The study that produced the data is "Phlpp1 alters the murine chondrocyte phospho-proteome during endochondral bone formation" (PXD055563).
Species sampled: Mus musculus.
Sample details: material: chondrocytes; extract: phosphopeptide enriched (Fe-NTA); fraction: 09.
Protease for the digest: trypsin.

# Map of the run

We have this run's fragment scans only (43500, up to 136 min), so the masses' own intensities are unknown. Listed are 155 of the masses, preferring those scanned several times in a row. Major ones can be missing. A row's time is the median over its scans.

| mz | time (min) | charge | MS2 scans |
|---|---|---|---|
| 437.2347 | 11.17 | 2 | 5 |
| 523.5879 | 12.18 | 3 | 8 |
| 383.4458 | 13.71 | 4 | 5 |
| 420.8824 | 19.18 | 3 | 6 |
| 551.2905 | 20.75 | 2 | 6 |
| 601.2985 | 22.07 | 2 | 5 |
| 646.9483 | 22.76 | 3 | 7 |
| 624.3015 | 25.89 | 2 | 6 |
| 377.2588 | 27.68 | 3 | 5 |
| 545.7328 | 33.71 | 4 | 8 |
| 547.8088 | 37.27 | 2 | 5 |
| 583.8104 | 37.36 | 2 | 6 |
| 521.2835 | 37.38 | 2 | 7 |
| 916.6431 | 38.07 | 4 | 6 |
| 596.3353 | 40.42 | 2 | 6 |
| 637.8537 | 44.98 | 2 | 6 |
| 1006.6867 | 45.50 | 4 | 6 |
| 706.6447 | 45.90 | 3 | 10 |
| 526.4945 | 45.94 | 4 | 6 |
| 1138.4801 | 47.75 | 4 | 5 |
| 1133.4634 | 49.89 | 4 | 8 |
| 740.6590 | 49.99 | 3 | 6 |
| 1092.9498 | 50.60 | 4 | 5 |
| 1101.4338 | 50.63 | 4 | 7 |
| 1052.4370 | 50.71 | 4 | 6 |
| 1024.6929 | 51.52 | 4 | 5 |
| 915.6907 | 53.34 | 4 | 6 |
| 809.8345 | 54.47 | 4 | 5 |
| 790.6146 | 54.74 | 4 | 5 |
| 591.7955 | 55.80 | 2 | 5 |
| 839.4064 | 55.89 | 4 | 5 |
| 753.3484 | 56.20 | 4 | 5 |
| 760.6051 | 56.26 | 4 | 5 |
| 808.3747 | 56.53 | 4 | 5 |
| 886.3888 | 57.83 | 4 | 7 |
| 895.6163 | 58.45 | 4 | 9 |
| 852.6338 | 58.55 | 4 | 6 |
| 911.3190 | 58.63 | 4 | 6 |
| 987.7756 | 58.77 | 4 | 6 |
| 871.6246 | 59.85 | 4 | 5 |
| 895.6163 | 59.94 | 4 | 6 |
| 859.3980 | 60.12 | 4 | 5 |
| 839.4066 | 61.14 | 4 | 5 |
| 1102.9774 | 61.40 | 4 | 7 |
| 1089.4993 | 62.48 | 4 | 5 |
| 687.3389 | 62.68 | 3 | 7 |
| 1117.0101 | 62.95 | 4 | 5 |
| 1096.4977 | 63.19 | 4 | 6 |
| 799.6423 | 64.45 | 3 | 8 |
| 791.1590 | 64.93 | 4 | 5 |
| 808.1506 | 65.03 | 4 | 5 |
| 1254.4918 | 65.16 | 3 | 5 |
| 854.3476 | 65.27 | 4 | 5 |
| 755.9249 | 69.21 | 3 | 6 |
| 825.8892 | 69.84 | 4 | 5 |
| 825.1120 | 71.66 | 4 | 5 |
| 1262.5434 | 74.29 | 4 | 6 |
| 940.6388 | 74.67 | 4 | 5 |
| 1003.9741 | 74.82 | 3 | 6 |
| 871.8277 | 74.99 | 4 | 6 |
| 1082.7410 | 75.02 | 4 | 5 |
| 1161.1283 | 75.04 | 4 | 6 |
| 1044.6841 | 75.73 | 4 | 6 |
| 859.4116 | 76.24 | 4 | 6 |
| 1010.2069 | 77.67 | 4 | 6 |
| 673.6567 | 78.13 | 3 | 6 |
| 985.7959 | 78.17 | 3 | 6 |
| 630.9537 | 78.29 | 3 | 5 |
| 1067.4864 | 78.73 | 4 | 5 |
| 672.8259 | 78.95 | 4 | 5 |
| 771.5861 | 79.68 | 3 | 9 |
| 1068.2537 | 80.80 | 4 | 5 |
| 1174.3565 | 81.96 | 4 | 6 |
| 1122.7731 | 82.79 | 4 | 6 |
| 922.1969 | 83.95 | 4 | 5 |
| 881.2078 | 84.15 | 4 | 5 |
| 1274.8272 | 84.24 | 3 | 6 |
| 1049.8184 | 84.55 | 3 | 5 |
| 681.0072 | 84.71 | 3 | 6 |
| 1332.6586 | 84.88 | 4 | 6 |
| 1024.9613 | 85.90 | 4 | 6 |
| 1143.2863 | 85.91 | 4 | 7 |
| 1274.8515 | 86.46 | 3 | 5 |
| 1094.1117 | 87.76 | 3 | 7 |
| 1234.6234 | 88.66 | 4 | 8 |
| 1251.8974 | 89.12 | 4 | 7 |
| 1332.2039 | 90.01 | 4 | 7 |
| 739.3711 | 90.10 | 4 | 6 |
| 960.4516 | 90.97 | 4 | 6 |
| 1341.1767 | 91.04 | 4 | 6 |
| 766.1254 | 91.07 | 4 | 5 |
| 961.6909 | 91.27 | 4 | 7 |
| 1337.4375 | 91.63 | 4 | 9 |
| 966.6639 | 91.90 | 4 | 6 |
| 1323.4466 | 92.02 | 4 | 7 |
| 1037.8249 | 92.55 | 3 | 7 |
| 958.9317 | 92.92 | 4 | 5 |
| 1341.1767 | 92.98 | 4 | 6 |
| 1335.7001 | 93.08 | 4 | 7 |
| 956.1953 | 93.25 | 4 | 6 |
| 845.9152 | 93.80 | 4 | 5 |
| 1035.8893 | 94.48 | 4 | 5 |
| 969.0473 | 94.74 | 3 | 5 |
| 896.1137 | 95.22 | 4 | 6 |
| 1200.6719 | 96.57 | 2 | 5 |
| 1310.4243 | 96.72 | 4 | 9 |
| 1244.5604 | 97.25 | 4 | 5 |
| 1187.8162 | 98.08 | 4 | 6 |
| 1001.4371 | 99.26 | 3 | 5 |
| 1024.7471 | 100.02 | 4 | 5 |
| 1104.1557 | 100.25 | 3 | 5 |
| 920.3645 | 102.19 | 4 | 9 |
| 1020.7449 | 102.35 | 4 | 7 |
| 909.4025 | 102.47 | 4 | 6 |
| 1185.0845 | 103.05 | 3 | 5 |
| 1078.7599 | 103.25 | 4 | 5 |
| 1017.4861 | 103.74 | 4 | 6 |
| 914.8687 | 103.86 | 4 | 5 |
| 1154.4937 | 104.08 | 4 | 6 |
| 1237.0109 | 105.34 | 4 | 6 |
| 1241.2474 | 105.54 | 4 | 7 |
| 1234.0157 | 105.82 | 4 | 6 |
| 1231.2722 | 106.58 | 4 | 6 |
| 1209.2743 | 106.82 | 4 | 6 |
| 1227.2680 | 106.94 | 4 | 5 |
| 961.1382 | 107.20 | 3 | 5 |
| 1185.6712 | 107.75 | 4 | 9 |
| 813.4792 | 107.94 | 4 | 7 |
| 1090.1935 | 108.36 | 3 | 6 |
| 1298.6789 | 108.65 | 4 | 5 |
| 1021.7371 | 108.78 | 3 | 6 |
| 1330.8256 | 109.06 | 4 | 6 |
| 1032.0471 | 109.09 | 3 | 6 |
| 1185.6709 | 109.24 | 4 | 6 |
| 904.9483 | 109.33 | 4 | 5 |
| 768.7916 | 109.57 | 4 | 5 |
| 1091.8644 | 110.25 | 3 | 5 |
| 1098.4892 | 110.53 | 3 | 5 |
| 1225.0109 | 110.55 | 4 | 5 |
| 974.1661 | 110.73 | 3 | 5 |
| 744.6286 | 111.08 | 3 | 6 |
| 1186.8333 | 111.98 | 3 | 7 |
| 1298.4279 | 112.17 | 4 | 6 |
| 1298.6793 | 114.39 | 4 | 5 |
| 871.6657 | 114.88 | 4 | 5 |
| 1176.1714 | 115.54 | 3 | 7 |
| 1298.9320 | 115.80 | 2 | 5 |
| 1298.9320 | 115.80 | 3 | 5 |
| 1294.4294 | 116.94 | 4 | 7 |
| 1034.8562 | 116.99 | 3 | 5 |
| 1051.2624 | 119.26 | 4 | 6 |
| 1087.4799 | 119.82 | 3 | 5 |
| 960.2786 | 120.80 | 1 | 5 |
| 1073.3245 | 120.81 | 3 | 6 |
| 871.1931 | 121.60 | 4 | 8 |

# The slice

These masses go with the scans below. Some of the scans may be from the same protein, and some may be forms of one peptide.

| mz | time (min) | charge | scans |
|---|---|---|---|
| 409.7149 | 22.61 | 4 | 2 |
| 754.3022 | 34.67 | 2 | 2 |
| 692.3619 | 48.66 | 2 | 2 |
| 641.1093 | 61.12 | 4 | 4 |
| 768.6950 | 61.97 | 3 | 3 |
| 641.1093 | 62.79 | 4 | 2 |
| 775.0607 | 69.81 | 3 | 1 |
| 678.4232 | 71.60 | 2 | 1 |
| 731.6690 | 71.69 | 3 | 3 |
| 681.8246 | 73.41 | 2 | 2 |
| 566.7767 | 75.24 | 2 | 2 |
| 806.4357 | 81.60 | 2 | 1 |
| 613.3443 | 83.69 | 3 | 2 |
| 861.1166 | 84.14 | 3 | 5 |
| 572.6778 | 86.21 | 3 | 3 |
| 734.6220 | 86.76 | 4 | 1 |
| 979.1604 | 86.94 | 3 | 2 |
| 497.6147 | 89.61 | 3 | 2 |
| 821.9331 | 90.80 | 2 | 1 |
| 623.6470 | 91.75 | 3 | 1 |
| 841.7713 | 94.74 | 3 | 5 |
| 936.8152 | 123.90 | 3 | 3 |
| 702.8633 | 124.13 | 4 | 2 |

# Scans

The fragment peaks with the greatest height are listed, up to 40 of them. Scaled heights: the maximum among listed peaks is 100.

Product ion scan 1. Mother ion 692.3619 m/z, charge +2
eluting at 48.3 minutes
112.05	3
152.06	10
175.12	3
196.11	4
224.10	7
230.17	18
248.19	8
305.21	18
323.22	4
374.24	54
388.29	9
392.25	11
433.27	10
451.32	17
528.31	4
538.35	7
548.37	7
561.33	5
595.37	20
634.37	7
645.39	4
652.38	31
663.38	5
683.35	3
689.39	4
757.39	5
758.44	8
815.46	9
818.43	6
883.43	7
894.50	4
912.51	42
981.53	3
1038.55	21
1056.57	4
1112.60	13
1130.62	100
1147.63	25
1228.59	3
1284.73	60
Annotation: 451.32 y1 | 538.35 y2 | 595.37 y3 | 758.44 y4 | 815.46 y5 | 912.51 y6 | 894.50 y6-H2O | 528.31 b3-H3PO4 | 683.35 p-H2O++ | 305.21 tag ion
Interpretation: [TMTpro]-S[Phospho]PGYGSK[TMTpro], probability 99%

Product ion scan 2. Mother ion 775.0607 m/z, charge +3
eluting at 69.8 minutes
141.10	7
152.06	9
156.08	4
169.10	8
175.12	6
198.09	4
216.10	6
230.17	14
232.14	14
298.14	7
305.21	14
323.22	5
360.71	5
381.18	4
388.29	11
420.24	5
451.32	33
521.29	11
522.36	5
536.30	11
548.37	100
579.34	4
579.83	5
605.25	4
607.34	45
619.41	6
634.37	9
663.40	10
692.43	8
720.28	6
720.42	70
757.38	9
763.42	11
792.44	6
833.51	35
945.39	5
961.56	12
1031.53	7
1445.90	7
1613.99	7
Annotation: 451.32 y1 | 548.37 y2 | 663.40 y3 | 792.44 y4 | 536.30 b3 | 607.34 b4 | 720.42 b5 | 833.51 b6 | 961.56 b7 | 579.34 a4 | 692.43 a5 | 198.09 QS-H2O internal | 216.10 QS internal | 305.21 tag ion
Interpretation: [TMTpro]-SGSALLQS[Phospho]QSSTEDPK[TMTpro], probability 45%; or [TMTpro]-SGSALLQSQS[Phospho]STEDPK[TMTpro], probability 20%; or [TMTpro]-SGSALLQSQSS[Phospho]TEDPK[TMTpro], probability 20%; or [TMTpro]-SGSALLQSQSST[Phospho]EDPK[TMTpro], probability 10%
The site of the modification is ambiguous.

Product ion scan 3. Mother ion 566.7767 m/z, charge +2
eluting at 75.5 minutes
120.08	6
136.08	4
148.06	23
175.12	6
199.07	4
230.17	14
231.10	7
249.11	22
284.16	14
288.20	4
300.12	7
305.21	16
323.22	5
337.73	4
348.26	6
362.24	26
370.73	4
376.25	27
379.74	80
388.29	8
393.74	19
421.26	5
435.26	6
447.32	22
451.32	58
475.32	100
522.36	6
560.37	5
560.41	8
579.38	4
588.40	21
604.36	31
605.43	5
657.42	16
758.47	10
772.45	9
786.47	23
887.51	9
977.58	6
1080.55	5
Annotation: 148.06 y1 | 249.11 y2 | 362.24 b1 | 475.32 b2 | 588.40 b3 | 231.10 y2-H2O | 657.42 b4-H3PO4 | 786.47 b5-H3PO4 | 887.51 b6-H3PO4 | 447.32 a2 | 560.41 a3 | 305.21 tag ion
Interpretation: [TMTpro]-GLIS[Phospho]ETE, probability 80%; or anything else, probability 20%

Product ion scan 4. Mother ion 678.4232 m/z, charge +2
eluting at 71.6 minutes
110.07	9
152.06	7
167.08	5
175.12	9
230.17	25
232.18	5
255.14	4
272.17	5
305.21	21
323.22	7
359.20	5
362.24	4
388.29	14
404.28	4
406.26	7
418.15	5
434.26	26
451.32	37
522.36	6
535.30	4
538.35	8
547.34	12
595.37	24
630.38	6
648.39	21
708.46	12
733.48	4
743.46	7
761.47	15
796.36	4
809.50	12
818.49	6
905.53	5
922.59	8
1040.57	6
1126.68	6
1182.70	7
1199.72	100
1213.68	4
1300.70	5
Annotation: 451.32 y1 | 538.35 y2 | 595.37 y3 | 708.46 y4 | 809.50 y5 | 922.59 y6 | 434.26 b1 | 547.34 b2 | 648.39 b3 | 761.47 b4 | 818.49 b5 | 905.53 b6 | 630.38 b3-H2O | 743.46 b4-H2O | 406.26 a1 | 733.48 a4 | 305.21 tag ion
Interpretation: [TMTpro]-ELTIGSK[TMTpro], probability 99%

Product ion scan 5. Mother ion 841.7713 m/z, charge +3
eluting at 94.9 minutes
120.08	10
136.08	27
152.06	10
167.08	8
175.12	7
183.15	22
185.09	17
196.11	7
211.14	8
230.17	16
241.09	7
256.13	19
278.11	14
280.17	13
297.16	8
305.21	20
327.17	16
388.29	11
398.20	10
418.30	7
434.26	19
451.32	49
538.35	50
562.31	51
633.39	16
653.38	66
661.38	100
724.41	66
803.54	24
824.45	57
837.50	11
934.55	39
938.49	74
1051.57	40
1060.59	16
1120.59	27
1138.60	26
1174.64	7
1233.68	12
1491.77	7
Annotation: 451.32 y1 | 538.35 y2 | 653.38 y3 | 724.41 y4 | 837.50 y5 | 934.55 y6 | 434.26 b1 | 562.31 b2 | 661.38 b3 | 824.45 b4 | 938.49 b5 | 1051.57 b6 | 1138.60 b7 | 1060.59 y8-H3PO4 | 1174.64 y9-H3PO4 | 1120.59 b7-H2O | 1233.68 b8-H2O | 1491.77 b11-H3PO4 | 633.39 a3 | 183.15 PL-CO internal | 211.14 PL internal | 278.11 YN internal | 136.08 immonium Y | 305.21 tag ion
Interpretation: [TMTpro]-EQVYNISINGS[Phospho]PLADSK[TMTpro], probability 99%

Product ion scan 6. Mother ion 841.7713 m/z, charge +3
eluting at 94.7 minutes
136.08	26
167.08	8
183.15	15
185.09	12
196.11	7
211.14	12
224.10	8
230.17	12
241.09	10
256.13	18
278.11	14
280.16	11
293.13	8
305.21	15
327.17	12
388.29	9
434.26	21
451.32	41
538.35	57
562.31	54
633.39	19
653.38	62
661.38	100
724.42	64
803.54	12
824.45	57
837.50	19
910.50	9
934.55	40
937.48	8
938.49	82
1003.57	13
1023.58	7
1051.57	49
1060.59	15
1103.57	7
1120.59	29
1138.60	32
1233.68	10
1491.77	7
The same precursor as scan 5 and at about the same time. Shared peaks include scan 5's b6, b7, y1, y2, y3, y4, y5 and y6.
Annotation: 451.32 y1 | 538.35 y2 | 653.38 y3 | 724.42 y4 | 837.50 y5 | 934.55 y6 | 434.26 b1 | 562.31 b2 | 661.38 b3 | 824.45 b4 | 938.49 b5 | 1051.57 b6 | 1138.60 b7 | 1003.57 y7-H3PO4 | 1060.59 y8-H3PO4 | 1120.59 b7-H2O | 1233.68 b8-H2O | 1491.77 b11-H3PO4 | 633.39 a3 | 910.50 a5 | 1023.58 a6 | 183.15 PL-CO internal | 211.14 PL internal | 278.11 YN internal | 136.08 immonium Y | 305.21 tag ion
Interpretation: [TMTpro]-EQVYNISINGS[Phospho]PLADSK[TMTpro], probability 99%

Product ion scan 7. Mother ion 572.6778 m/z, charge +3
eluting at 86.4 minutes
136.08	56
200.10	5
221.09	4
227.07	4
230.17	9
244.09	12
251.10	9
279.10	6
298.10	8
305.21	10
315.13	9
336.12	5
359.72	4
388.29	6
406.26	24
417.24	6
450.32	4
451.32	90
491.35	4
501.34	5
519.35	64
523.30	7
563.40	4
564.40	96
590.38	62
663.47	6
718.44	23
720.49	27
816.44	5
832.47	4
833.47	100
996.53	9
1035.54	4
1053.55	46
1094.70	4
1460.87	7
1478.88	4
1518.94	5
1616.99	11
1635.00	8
Annotation: 451.32 y1 | 564.40 y2 | 663.47 y3 | 720.49 y4 | 406.26 b1 | 519.35 b2 | 590.38 b3 | 718.44 b4 | 833.47 b5 | 996.53 b6 | 1053.55 b7 | 501.34 b2-H2O | 816.44 b5-NH3 | 1035.54 b7-H2O | 491.35 a2 | 200.10 AQ internal | 221.09 YG internal | 244.09 QD internal | 251.10 DY-CO internal | 279.10 DY internal | 315.13 AQD internal | 336.12 DYG internal | 136.08 immonium Y | 305.21 tag ion
Interpretation: [TMTpro]-TIAQDYGVLK[TMTpro], probability 99%

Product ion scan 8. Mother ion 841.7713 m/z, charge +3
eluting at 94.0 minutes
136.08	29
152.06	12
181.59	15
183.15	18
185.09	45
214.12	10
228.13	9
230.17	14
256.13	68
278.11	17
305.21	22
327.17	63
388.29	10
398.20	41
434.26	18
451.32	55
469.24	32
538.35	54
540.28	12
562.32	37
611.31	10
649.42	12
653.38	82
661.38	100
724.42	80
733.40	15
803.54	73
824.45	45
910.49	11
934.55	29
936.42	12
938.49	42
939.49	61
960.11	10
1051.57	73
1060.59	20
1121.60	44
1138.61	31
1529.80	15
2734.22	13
Same precursor as scan 5. Shared peaks include that scan's b5, b6, b7, y1, y2, y3, y4 and y6.
Annotation: 451.32 y1 | 538.35 y2 | 653.38 y3 | 724.42 y4 | 934.55 y6 | 434.26 b1 | 562.32 b2 | 661.38 b3 | 824.45 b4 | 938.49 b5 | 1051.57 b6 | 1138.61 b7 | 1060.59 y8-H3PO4 | 910.49 a5 | 228.13 QV internal | 278.11 YN internal | 136.08 immonium Y | 305.21 tag ion
Interpretation: [TMTpro]-EQVYNISINGS[Phospho]PLADSK[TMTpro], probability 99%

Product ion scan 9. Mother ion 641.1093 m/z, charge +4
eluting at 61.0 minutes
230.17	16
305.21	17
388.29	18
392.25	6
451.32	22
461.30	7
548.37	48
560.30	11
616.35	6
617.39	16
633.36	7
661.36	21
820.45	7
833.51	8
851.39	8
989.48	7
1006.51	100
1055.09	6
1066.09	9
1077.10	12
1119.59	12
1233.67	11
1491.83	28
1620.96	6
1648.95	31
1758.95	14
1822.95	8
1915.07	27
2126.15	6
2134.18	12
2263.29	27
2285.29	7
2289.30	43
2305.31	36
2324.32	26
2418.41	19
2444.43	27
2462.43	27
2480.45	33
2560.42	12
Annotation: 451.32 y1 | 548.37 y2 | 820.45 b4 | 1006.51 b6 | 1119.59 b7 | 560.30 b7++ | 1648.95 b9 | 616.35 b11+++ | 617.39 y3-H3PO4 | 989.48 b6-NH3 | 1620.96 a9 | 305.21 tag ion
Interpretation: [TMTpro]-ERTEADLPK[TMTpro]PTS[Phospho]PK[TMTpro], probability 95%

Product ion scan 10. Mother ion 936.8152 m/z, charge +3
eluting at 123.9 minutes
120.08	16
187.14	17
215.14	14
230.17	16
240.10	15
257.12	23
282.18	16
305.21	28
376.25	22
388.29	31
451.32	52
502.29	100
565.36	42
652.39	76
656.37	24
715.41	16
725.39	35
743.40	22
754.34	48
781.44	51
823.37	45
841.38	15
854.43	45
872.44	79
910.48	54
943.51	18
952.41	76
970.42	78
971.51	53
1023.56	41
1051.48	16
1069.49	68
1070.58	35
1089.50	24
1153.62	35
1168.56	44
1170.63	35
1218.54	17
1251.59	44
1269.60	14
Annotation: 451.32 y1 | 565.36 y2 | 652.39 y3 | 781.44 y4 | 910.48 y5 | 1023.56 y6 | 1170.63 y7 | 376.25 b1 | 754.34 b5 | 841.38 b6 | 970.42 b7 | 1069.49 b8 | 1168.56 b9 | 1269.60 b10 | 1153.62 y7-NH3 | 502.29 b3-H3PO4 | 656.37 b5-H3PO4 | 743.40 b6-H3PO4 | 823.37 b6-H2O | 872.44 b7-H3PO4 | 952.41 b7-H2O | 971.51 b8-H3PO4 | 1051.48 b8-H2O | 1070.58 b9-H3PO4 | 1251.59 b10-H2O | 187.14 TL-CO internal | 215.14 TL internal | 257.12 QQ internal | 120.08 immonium F | 305.21 tag ion
Interpretation: [TMTpro]-AGS[Phospho]PGSEVVTLQQFLEESNK[TMTpro], probability 99%

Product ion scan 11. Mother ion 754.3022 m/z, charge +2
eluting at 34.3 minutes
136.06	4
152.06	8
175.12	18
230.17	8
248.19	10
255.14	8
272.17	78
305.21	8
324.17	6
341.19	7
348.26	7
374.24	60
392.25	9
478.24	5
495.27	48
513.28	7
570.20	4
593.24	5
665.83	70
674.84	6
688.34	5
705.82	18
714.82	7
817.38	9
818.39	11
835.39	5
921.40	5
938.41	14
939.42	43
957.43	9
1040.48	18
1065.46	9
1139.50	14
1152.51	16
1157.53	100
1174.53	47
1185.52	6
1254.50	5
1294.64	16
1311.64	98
Annotation: 175.12 y1 | 272.17 y2 | 593.24 y5 | 255.14 y2-NH3 | 341.19 y3-H3PO4 | 495.27 y5-H3PO4 | 938.41 y9-H3PO4 | 688.34 b4-H3PO4 | 817.38 b5-H3PO4 | 305.21 tag ion
Interpretation: [TMTpro]-S[Phospho]PGC[Carbamidomethyl]EPGS[Phospho]PR, probability 99%

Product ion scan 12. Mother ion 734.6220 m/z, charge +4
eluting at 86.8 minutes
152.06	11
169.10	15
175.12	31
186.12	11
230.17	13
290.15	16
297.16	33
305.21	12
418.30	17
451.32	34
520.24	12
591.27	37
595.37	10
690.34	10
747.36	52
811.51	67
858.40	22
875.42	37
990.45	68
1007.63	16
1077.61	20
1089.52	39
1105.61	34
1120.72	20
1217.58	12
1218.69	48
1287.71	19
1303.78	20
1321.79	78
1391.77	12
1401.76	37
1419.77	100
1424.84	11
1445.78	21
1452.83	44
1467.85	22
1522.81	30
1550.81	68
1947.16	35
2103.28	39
Annotation: 175.12 y1 | 290.15 y2 | 520.24 y4 | 591.27 y5 | 690.34 y6 | 747.36 y7 | 875.42 y8 | 990.45 y9 | 1089.52 y10 | 1217.58 y11 | 1105.61 b7 | 1218.69 b8 | 1419.77 b10 | 1550.81 b11 | 858.40 y8-NH3 | 811.51 b5-H3PO4 | 1007.63 b7-H3PO4 | 1120.72 b8-H3PO4 | 1287.71 b9-H2O | 1321.79 b10-H3PO4 | 1401.76 b10-H2O | 1452.83 b11-H3PO4 | 1077.61 a7 | 1391.77 a10 | 1522.81 a11 | 169.10 PA internal | 297.16 PAQ internal | 305.21 tag ion
Interpretation: [TMTpro]-RLPAS[Phospho]PVISNMPAQVDQGVATEDR, probability 99%

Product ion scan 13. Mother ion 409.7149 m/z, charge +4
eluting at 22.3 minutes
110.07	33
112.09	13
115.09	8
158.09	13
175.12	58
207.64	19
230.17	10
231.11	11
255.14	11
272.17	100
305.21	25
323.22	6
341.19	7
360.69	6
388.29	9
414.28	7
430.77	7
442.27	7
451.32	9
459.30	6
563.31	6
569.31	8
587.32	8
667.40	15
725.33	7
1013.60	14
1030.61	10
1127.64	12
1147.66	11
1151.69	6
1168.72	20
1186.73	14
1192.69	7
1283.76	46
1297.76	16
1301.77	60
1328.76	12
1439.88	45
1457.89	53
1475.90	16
Annotation: 175.12 y1 | 272.17 y2 | 442.27 b1 | 158.09 y1-NH3 | 255.14 y2-NH3 | 341.19 y3-H3PO4 | 667.40 b3-H3PO4 | 414.28 a1 | 110.07 immonium H | 112.09 immonium R-NH3 | 305.21 tag ion
Interpretation: [TMTpro]-HRS[Phospho]K[TMTpro]S[Phospho]PR, probability 99%

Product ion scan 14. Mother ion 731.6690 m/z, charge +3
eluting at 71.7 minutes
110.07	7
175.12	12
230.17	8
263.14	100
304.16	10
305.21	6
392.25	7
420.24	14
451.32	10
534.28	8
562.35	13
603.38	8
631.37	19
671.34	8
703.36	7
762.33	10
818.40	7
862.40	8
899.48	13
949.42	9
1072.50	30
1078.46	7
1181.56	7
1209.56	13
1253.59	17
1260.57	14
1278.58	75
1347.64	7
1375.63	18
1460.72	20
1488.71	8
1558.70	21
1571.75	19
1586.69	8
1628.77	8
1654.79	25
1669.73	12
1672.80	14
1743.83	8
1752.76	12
Annotation: 263.14 y2 | 420.24 b1 | 534.28 b2 | 671.34 b3 | 1072.50 b7 | 1209.56 b8 | 1586.69 b11 | 1278.58 b9-H3PO4 | 1375.63 b10-H3PO4 | 1488.71 b11-H3PO4 | 1669.73 b12-H2O | 392.25 a1 | 1181.56 a8 | 1558.70 a11 | 110.07 immonium H | 305.21 tag ion
Interpretation: [TMTpro]-DNHSQADHS[Phospho]PLTTAAPF, probability 98%

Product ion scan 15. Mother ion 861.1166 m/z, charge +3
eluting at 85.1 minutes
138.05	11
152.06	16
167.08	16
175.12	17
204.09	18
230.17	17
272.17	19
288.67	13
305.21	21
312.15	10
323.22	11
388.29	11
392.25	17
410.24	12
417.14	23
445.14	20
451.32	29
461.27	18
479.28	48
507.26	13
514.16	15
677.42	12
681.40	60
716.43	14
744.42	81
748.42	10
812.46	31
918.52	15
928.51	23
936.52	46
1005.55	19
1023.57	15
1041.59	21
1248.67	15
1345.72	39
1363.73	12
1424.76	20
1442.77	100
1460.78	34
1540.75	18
Annotation: 175.12 y1 | 272.17 y2 | 681.40 y6 | 936.52 y9 | 1540.75 y15 | 392.25 b1 | 479.28 b2 | 744.42 b5 | 928.51 b7 | 1041.59 b8 | 918.52 y9-H2O | 1005.55 y10-H3PO4 | 1248.67 y13-H3PO4 | 1345.72 y14-H3PO4 | 1442.77 y15-H3PO4 | 461.27 b2-H2O | 716.43 a5 | 410.24 PQAL internal | 305.21 tag ion
Interpretation: [TMTpro]-SSPPAPSLPPGSVS[Phospho]PGTPQALPR, probability 90%

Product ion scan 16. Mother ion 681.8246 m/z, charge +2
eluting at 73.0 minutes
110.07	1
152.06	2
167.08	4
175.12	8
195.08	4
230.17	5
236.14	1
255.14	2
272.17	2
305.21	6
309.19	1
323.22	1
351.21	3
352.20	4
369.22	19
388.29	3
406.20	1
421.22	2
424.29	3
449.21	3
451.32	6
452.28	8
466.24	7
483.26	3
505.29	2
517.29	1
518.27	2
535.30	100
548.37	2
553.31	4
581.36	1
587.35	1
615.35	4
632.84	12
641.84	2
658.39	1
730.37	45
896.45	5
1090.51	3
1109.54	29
Annotation: 175.12 y1 | 272.17 y2 | 369.22 y3 | 452.28 b1 | 615.35 b2 | 730.37 b3 | 255.14 y2-NH3 | 351.21 y3-H2O | 352.20 y3-NH3 | 535.30 y5-H3PO4 | 896.45 b5-H3PO4 | 424.29 a1 | 587.35 a2 | 632.84 p-H3PO4++ | 305.21 tag ion
Interpretation: [TMTpro]-FYDPS[Phospho]PPR, probability 99%

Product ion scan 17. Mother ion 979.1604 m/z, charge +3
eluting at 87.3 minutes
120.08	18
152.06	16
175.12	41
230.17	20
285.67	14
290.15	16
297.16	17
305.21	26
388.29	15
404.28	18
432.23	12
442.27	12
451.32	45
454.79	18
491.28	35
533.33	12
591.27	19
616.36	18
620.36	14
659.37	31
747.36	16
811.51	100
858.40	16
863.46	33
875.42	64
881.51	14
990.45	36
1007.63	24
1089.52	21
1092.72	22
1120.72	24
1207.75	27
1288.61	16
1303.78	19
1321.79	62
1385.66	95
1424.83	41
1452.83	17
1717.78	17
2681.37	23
The same neutral mass as scan 12, in a different charge state. Shared peaks include scan 12's y1, y2, y5, y7, y8, y9 and y10.
Annotation: 175.12 y1 | 290.15 y2 | 591.27 y5 | 747.36 y7 | 875.42 y8 | 990.45 y9 | 1089.52 y10 | 1288.61 y12 | 1385.66 y13 | 1717.78 y16 | 858.40 y8-NH3 | 811.51 b5-H3PO4 | 454.79 b6-H3PO4++ | 1007.63 b7-H3PO4 | 1120.72 b8-H3PO4 | 1207.75 b9-H3PO4 | 1321.79 b10-H3PO4 | 1452.83 b11-H3PO4 | 297.16 PAQ internal | 305.21 tag ion
Interpretation: [TMTpro]-RLPAS[Phospho]PVISNMPAQVDQGVATEDR, probability 99%

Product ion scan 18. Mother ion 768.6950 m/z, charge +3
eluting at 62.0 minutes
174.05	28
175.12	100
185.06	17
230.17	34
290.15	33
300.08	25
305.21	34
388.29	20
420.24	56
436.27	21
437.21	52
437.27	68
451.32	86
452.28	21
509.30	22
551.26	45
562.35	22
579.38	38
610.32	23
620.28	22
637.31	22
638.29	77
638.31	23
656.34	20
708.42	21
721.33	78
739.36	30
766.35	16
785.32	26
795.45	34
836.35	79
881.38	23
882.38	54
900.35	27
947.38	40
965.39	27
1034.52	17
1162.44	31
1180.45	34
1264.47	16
Annotation: 451.32 y1 | 579.38 y2 | 708.42 y3 | 795.45 y4 | 638.29 y8++ | 452.28 b1 | 509.30 b2 | 656.34 b3 | 562.35 y2-NH3 | 305.21 tag ion
Interpretation: [TMTpro]-FGM[Oxidation]TSGQS[Phospho]PDTSEQK[TMTpro], probability 40%; or [TMTpro]-FGM[Oxidation]TS[Phospho]GQSPDTSEQK[TMTpro], probability 35%; or [TMTpro]-FGM[Oxidation]T[Phospho]SGQSPDTSEQK[TMTpro], probability 20%
The site of the modification is ambiguous.

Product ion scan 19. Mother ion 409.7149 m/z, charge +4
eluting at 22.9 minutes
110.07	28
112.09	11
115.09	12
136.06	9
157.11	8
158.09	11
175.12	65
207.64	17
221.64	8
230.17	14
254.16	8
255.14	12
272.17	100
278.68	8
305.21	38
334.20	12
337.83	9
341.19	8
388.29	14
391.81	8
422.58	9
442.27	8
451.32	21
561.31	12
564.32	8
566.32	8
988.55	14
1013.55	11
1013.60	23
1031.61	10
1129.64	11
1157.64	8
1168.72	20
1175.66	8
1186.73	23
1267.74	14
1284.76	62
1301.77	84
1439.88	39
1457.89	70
Same precursor as scan 13. The peaks in common include scan 13's b1, y1 and y2.
Annotation: 175.12 y1 | 272.17 y2 | 442.27 b1 | 221.64 b1++ | 157.11 y1-H2O | 158.09 y1-NH3 | 254.16 y2-H2O | 255.14 y2-NH3 | 341.19 y3-H3PO4 | 334.20 b3-H3PO4++ | 110.07 immonium H | 112.09 immonium R-NH3 | 305.21 tag ion
Interpretation: [TMTpro]-HRS[Phospho]K[TMTpro]S[Phospho]PR, probability 99%

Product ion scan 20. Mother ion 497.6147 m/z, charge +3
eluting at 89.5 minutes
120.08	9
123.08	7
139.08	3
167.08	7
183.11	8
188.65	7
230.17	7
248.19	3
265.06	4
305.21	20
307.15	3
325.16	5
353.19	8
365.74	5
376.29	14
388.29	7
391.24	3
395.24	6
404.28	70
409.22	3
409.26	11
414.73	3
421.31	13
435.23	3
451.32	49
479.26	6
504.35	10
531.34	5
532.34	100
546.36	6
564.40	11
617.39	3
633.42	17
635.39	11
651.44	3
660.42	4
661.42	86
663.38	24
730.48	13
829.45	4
Annotation: 451.32 y1 | 564.40 y2 | 414.73 y4++ | 404.28 b1 | 532.34 b2 | 663.38 b3 | 633.42 y3-H3PO4 | 730.48 y4-H3PO4 | 365.74 y4-H3PO4++ | 829.45 b5-H3PO4 | 376.29 a1 | 504.35 a2 | 635.39 a3 | 265.06 PS[Phospho] internal | 305.21 tag ion
Interpretation: [TMTpro]-VQMPS[Phospho]LK[TMTpro], probability 99%

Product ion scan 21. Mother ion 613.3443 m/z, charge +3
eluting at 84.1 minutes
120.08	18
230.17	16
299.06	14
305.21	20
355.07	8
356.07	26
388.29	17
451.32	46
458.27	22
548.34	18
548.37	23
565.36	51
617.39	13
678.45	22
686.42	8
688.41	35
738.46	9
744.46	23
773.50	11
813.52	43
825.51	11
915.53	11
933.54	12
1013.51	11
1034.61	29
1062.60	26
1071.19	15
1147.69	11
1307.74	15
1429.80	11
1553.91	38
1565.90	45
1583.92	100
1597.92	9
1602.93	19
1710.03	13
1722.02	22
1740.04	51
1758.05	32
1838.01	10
Annotation: 451.32 y1 | 565.36 y2 | 678.45 y3 | 825.51 y4 | 1013.51 b6 | 548.34 y2-NH3 | 688.41 b4-H3PO4 | 915.53 b6-H3PO4 | 458.27 b6-H3PO4++ | 1062.60 b7-H3PO4 | 1838.01 p | 120.08 immonium F | 305.21 tag ion
Interpretation: [TMTpro]-RASS[Phospho]LNFLNK[TMTpro], probability 75%; or [TMTpro]-RAS[Phospho]SLNFLNK[TMTpro], probability 25%
The site of the modification is ambiguous.

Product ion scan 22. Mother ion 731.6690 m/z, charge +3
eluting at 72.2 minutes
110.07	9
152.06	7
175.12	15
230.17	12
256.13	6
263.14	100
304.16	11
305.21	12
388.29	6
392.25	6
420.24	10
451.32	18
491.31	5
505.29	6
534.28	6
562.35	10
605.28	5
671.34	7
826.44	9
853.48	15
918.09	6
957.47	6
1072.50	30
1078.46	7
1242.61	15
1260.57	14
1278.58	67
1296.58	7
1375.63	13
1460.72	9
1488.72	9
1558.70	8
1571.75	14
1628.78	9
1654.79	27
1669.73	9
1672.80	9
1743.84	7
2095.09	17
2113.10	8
Same precursor as scan 14 and at about the same time. Shared peaks include scan 14's b1, b2, b3, b7 and y2.
Annotation: 263.14 y2 | 420.24 b1 | 534.28 b2 | 671.34 b3 | 957.47 b6 | 1072.50 b7 | 605.28 b8++ | 1278.58 b9-H3PO4 | 1375.63 b10-H3PO4 | 1488.72 b11-H3PO4 | 1669.73 b12-H2O | 392.25 a1 | 110.07 immonium H | 305.21 tag ion
Interpretation: [TMTpro]-DNHSQADHS[Phospho]PLTTAAPF, probability 80%; or [TMTpro]-DNHSQADHSPLT[Phospho]TAAPF, probability 10%; or [TMTpro]-DNHSQADHSPLTT[Phospho]AAPF, probability 10%
The site of the modification is ambiguous.

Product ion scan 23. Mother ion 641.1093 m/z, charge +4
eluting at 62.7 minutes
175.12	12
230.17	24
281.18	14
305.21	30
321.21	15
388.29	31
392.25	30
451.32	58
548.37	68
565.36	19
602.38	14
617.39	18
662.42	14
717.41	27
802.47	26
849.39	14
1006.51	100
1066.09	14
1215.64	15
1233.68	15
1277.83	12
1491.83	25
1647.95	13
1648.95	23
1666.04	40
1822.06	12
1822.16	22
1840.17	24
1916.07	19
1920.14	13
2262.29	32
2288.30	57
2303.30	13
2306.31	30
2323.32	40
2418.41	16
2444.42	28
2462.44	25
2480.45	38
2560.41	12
The same precursor as scan 9, but 2 min later. Recurring here: that scan's b6, b9, y1 and y2.
Annotation: 451.32 y1 | 548.37 y2 | 1006.51 b6 | 1648.95 b9 | 617.39 y3-H3PO4 | 1916.07 b12-H3PO4 | 305.21 tag ion
Interpretation: [TMTpro]-ERTEADLPK[TMTpro]PTS[Phospho]PK[TMTpro], probability 85%; or anything else, probability 15%

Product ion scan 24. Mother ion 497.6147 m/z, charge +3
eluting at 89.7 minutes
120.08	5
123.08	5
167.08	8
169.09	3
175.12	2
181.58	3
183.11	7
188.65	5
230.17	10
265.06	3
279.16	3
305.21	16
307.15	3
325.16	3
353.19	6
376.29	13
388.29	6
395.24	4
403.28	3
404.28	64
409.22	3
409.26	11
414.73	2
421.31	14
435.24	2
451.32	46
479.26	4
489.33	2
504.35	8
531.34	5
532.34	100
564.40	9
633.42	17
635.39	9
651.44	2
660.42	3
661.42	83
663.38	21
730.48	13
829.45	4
The same precursor as scan 20 and at about the same time. Shared peaks include that scan's b1, b2, b3, y1, y2 and y4++.
Annotation: 451.32 y1 | 564.40 y2 | 414.73 y4++ | 404.28 b1 | 532.34 b2 | 663.38 b3 | 633.42 y3-H3PO4 | 730.48 y4-H3PO4 | 829.45 b5-H3PO4 | 376.29 a1 | 504.35 a2 | 635.39 a3 | 265.06 PS[Phospho] internal | 305.21 tag ion
Interpretation: [TMTpro]-VQMPS[Phospho]LK[TMTpro], probability 99%

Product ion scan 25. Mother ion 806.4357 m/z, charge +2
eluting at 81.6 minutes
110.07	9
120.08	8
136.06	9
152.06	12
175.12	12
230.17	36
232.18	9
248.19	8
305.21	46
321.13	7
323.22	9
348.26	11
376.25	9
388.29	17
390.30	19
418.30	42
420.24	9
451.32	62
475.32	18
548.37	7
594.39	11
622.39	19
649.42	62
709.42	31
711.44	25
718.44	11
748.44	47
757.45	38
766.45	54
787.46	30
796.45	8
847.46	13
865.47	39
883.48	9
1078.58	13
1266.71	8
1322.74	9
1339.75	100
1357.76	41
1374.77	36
Annotation: 451.32 y1 | 649.42 y3 | 418.30 b1 | 475.32 b2 | 622.39 b3 | 709.42 b4 | 796.45 b5 | 718.44 y4-H3PO4 | 865.47 b6-H3PO4 | 390.30 a1 | 594.39 a3 | 757.45 p-H3PO4++ | 120.08 immonium F | 305.21 tag ion
Interpretation: [TMTpro]-LGFSSS[Phospho]PTK[TMTpro], probability 95%

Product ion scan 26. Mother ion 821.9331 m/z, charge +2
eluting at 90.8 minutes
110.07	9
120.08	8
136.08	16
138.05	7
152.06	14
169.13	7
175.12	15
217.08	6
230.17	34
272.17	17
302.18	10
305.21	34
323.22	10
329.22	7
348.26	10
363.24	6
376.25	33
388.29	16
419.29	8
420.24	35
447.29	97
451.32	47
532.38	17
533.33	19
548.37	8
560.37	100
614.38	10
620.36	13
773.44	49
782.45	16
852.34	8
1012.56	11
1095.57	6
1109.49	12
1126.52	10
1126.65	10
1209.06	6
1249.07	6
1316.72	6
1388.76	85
Annotation: 451.32 y1 | 614.38 y2 | 420.24 b1 | 533.33 b2 | 620.36 b3 | 1012.56 y6-H3PO4 | 136.08 immonium Y | 305.21 tag ion
Interpretation: [TMTpro]-DISLS[Phospho]EYK[TMTpro], probability 98%

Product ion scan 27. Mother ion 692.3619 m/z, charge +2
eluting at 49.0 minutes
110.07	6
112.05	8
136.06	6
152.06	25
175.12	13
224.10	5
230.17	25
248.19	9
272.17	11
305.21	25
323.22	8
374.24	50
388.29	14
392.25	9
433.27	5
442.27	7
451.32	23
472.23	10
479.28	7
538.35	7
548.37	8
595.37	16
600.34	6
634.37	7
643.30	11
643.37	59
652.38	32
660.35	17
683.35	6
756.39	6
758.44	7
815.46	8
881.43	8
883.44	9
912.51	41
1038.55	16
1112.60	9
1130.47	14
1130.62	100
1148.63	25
The same precursor as scan 1. Recurring here: that scan's y1, y2, y3, y4, y5 and y6.
Annotation: 451.32 y1 | 538.35 y2 | 595.37 y3 | 758.44 y4 | 815.46 y5 | 912.51 y6 | 643.37 p-H3PO4++ | 305.21 tag ion
Interpretation: [TMTpro]-S[Phospho]PGYGSK[TMTpro], probability 99%

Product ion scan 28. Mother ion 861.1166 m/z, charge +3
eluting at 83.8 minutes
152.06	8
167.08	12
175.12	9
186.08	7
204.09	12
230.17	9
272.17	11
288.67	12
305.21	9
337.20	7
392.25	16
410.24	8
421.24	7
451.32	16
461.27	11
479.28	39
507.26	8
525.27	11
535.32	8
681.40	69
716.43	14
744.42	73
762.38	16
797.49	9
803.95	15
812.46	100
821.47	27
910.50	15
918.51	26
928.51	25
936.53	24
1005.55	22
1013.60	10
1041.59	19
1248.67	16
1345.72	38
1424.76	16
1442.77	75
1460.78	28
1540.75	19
Same precursor as scan 15. The peaks in common include scan 15's b5, b7, b8, y1, y2, y6, y9 and y15.
Annotation: 175.12 y1 | 272.17 y2 | 681.40 y6 | 936.53 y9 | 1540.75 y15 | 392.25 b1 | 479.28 b2 | 744.42 b5 | 928.51 b7 | 1041.59 b8 | 821.47 y8-H2O | 918.51 y9-H2O | 1005.55 y10-H3PO4 | 1248.67 y13-H3PO4 | 1345.72 y14-H3PO4 | 1442.77 y15-H3PO4 | 461.27 b2-H2O | 910.50 b7-H2O | 716.43 a5 | 1013.60 a8 | 410.24 PQAL internal | 305.21 tag ion
Interpretation: [TMTpro]-SSPPAPSLPPGSVS[Phospho]PGTPQALPR, probability 65%; or [TMTpro]-SSPPAPSLPPGSVSPGT[Phospho]PQALPR, probability 35%
The site of the modification is ambiguous.

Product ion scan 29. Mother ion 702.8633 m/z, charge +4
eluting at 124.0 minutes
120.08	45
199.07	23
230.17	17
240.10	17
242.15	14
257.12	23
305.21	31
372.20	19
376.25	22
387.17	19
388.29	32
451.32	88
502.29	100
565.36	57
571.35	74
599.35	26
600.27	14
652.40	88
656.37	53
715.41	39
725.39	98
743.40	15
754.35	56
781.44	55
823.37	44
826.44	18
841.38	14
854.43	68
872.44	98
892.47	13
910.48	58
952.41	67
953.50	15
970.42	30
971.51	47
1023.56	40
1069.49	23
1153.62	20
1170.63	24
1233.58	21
Same neutral mass as scan 10, in a different charge state and at about the same time. Recurring here: scan 10's b8, y1, y2, y3, y4, y5, y6 and y7.
Annotation: 451.32 y1 | 565.36 y2 | 652.40 y3 | 781.44 y4 | 910.48 y5 | 1023.56 y6 | 1170.63 y7 | 376.25 b1 | 600.27 b3 | 754.35 b5 | 841.38 b6 | 970.42 b7 | 1069.49 b8 | 892.47 y5-H2O | 502.29 b3-H3PO4 | 599.35 b4-H3PO4 | 656.37 b5-H3PO4 | 743.40 b6-H3PO4 | 823.37 b6-H2O | 872.44 b7-H3PO4 | 952.41 b7-H2O | 971.51 b8-H3PO4 | 242.15 LQ internal | 257.12 QQ internal | 120.08 immonium F | 305.21 tag ion
Interpretation: [TMTpro]-AGS[Phospho]PGSEVVTLQQFLEESNK[TMTpro], probability 99%

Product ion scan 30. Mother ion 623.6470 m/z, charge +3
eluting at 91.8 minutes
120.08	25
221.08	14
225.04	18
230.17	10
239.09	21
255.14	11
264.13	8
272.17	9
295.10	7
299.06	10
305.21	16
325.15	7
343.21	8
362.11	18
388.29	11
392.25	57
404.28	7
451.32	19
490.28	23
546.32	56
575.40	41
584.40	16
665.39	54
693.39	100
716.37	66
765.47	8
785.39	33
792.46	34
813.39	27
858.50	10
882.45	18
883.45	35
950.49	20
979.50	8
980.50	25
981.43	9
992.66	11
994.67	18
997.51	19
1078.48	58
Annotation: 272.17 y2 | 343.21 y3 | 490.28 y4 | 716.37 y6 | 392.25 b1 | 546.32 b3 | 693.39 b4 | 792.46 b5 | 255.14 y2-NH3 | 785.39 y7-H3PO4 | 882.45 y8-H3PO4 | 979.50 y9-H3PO4 | 665.39 a4 | 362.11 PPS[Phospho] internal | 120.08 immonium F | 305.21 tag ion
Interpretation: [TMTpro]-SPGFVPPS[Phospho]PEFAPR, probability 99%

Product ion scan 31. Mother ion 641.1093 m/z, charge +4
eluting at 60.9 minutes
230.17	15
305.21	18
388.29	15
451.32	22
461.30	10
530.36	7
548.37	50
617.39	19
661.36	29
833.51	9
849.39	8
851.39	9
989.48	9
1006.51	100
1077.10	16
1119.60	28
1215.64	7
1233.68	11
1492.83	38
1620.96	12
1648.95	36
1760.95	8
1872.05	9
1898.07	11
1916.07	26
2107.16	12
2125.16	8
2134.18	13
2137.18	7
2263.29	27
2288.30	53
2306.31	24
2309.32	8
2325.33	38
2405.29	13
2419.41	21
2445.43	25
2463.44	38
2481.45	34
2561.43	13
The same precursor as scan 9 and at about the same time. Recurring here: scan 9's b6, b7, b9, y1 and y2.
Annotation: 451.32 y1 | 548.37 y2 | 1006.51 b6 | 1119.60 b7 | 1648.95 b9 | 530.36 y2-H2O | 617.39 y3-H3PO4 | 989.48 b6-NH3 | 1916.07 b12-H3PO4 | 1620.96 a9 | 2561.43 p | 305.21 tag ion
Interpretation: [TMTpro]-ERTEADLPK[TMTpro]PTS[Phospho]PK[TMTpro], probability 85%; or anything else, probability 15%

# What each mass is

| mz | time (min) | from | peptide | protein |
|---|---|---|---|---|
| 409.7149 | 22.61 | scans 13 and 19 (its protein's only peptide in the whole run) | [TMTpro]-HRS[Phospho]K[TMTpro]S[Phospho]PR | Prpf38a (rests on one peptide) |
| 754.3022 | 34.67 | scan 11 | [TMTpro]-S[Phospho]PGC[Carbamidomethyl]EPGS[Phospho]PR | Znf768 |
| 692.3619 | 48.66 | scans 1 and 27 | [TMTpro]-S[Phospho]PGYGSK[TMTpro] | Znf768 |
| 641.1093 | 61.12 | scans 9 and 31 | [TMTpro]-ERTEADLPK[TMTpro]PTS[Phospho]PK[TMTpro] | Sh3bp1 |
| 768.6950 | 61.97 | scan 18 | [TMTpro]-FGM[Oxidation]TSGQS[Phospho]PDTSEQK[TMTpro] (site uncertain) | Ahnak2 |
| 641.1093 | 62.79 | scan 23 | [TMTpro]-ERTEADLPK[TMTpro]PTS[Phospho]PK[TMTpro] | Sh3bp1 |
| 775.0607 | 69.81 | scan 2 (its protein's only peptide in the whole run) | [TMTpro]-SGSALLQS[Phospho]QSSTEDPK[TMTpro] (site uncertain) | Rnf20 (rests on one peptide) |
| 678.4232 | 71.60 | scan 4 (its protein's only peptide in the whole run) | [TMTpro]-ELTIGSK[TMTpro] | S100a6 (rests on one peptide) |
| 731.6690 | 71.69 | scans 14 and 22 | [TMTpro]-DNHSQADHS[Phospho]PLTTAAPF | Sh3bp1 |
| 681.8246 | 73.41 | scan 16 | [TMTpro]-FYDPS[Phospho]PPR | Ccdc88a |
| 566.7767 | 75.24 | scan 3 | [TMTpro]-GLIS[Phospho]ETE (uncertain) | Sh3bp1, if the peptide is right |
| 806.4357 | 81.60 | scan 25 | [TMTpro]-LGFSSS[Phospho]PTK[TMTpro] | Ahnak2 |
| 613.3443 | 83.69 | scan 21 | [TMTpro]-RASS[Phospho]LNFLNK[TMTpro] (site uncertain) | Klc2 |
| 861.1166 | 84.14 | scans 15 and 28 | [TMTpro]-SSPPAPSLPPGSVS[Phospho]PGTPQALPR | Sh3bp1 |
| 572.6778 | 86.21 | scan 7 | [TMTpro]-TIAQDYGVLK[TMTpro] | Prdx1 |
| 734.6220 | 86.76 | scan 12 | [TMTpro]-RLPAS[Phospho]PVISNMPAQVDQGVATEDR | Sh3bp1 |
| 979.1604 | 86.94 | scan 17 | [TMTpro]-RLPAS[Phospho]PVISNMPAQVDQGVATEDR | Sh3bp1 |
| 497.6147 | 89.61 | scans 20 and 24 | [TMTpro]-VQMPS[Phospho]LK[TMTpro] | Ahnak2 |
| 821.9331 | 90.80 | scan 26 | [TMTpro]-DISLS[Phospho]EYK[TMTpro] | Prdx1 |
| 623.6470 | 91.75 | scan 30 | [TMTpro]-SPGFVPPS[Phospho]PEFAPR | Znf768 |
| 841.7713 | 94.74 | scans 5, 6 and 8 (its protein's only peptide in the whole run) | [TMTpro]-EQVYNISINGS[Phospho]PLADSK[TMTpro] | Cdca8 (rests on one peptide) |
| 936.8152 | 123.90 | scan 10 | [TMTpro]-AGS[Phospho]PGSEVVTLQQFLEESNK[TMTpro] | Ccdc88a |
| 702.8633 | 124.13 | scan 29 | [TMTpro]-AGS[Phospho]PGSEVVTLQQFLEESNK[TMTpro] | Ccdc88a |

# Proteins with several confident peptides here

- Scans 1, 11, 27 and 30: 3 peptides of Zinc finger protein 768 (Znf768, Q8R0T2). These scans cover residues 93-106, 135-144 and 149-155 of its 568 residues.
- Scans 7 and 26: 2 peptides of Peroxiredoxin-1 (Prdx1, P35700). These scans cover residues 28-35 and 111-120 of its 199 residues.
- Scans 9, 12, 14, 15, 17, 22, 23, 28 and 31: 4 peptides of SH3 domain-binding protein 1 (Sh3bp1, P55194). These scans cover residues 254-270, 524-537, 576-598 and 628-651 of its 680 residues. Scan 3 may belong here too.
- Scans 10, 16 and 29: 2 peptides of Girdin (Ccdc88a, Q5SNZ0). These scans cover residues 1383-1390 and 1675-1694 of its 1873 residues.
- Scans 18, 20, 24 and 25: 3 peptides of AHNAK nucleoprotein 2 (Ahnak2, A0A7N9VR94). These scans cover residues 319-333, 593-599 and 3412-3420 of its 3501 residues.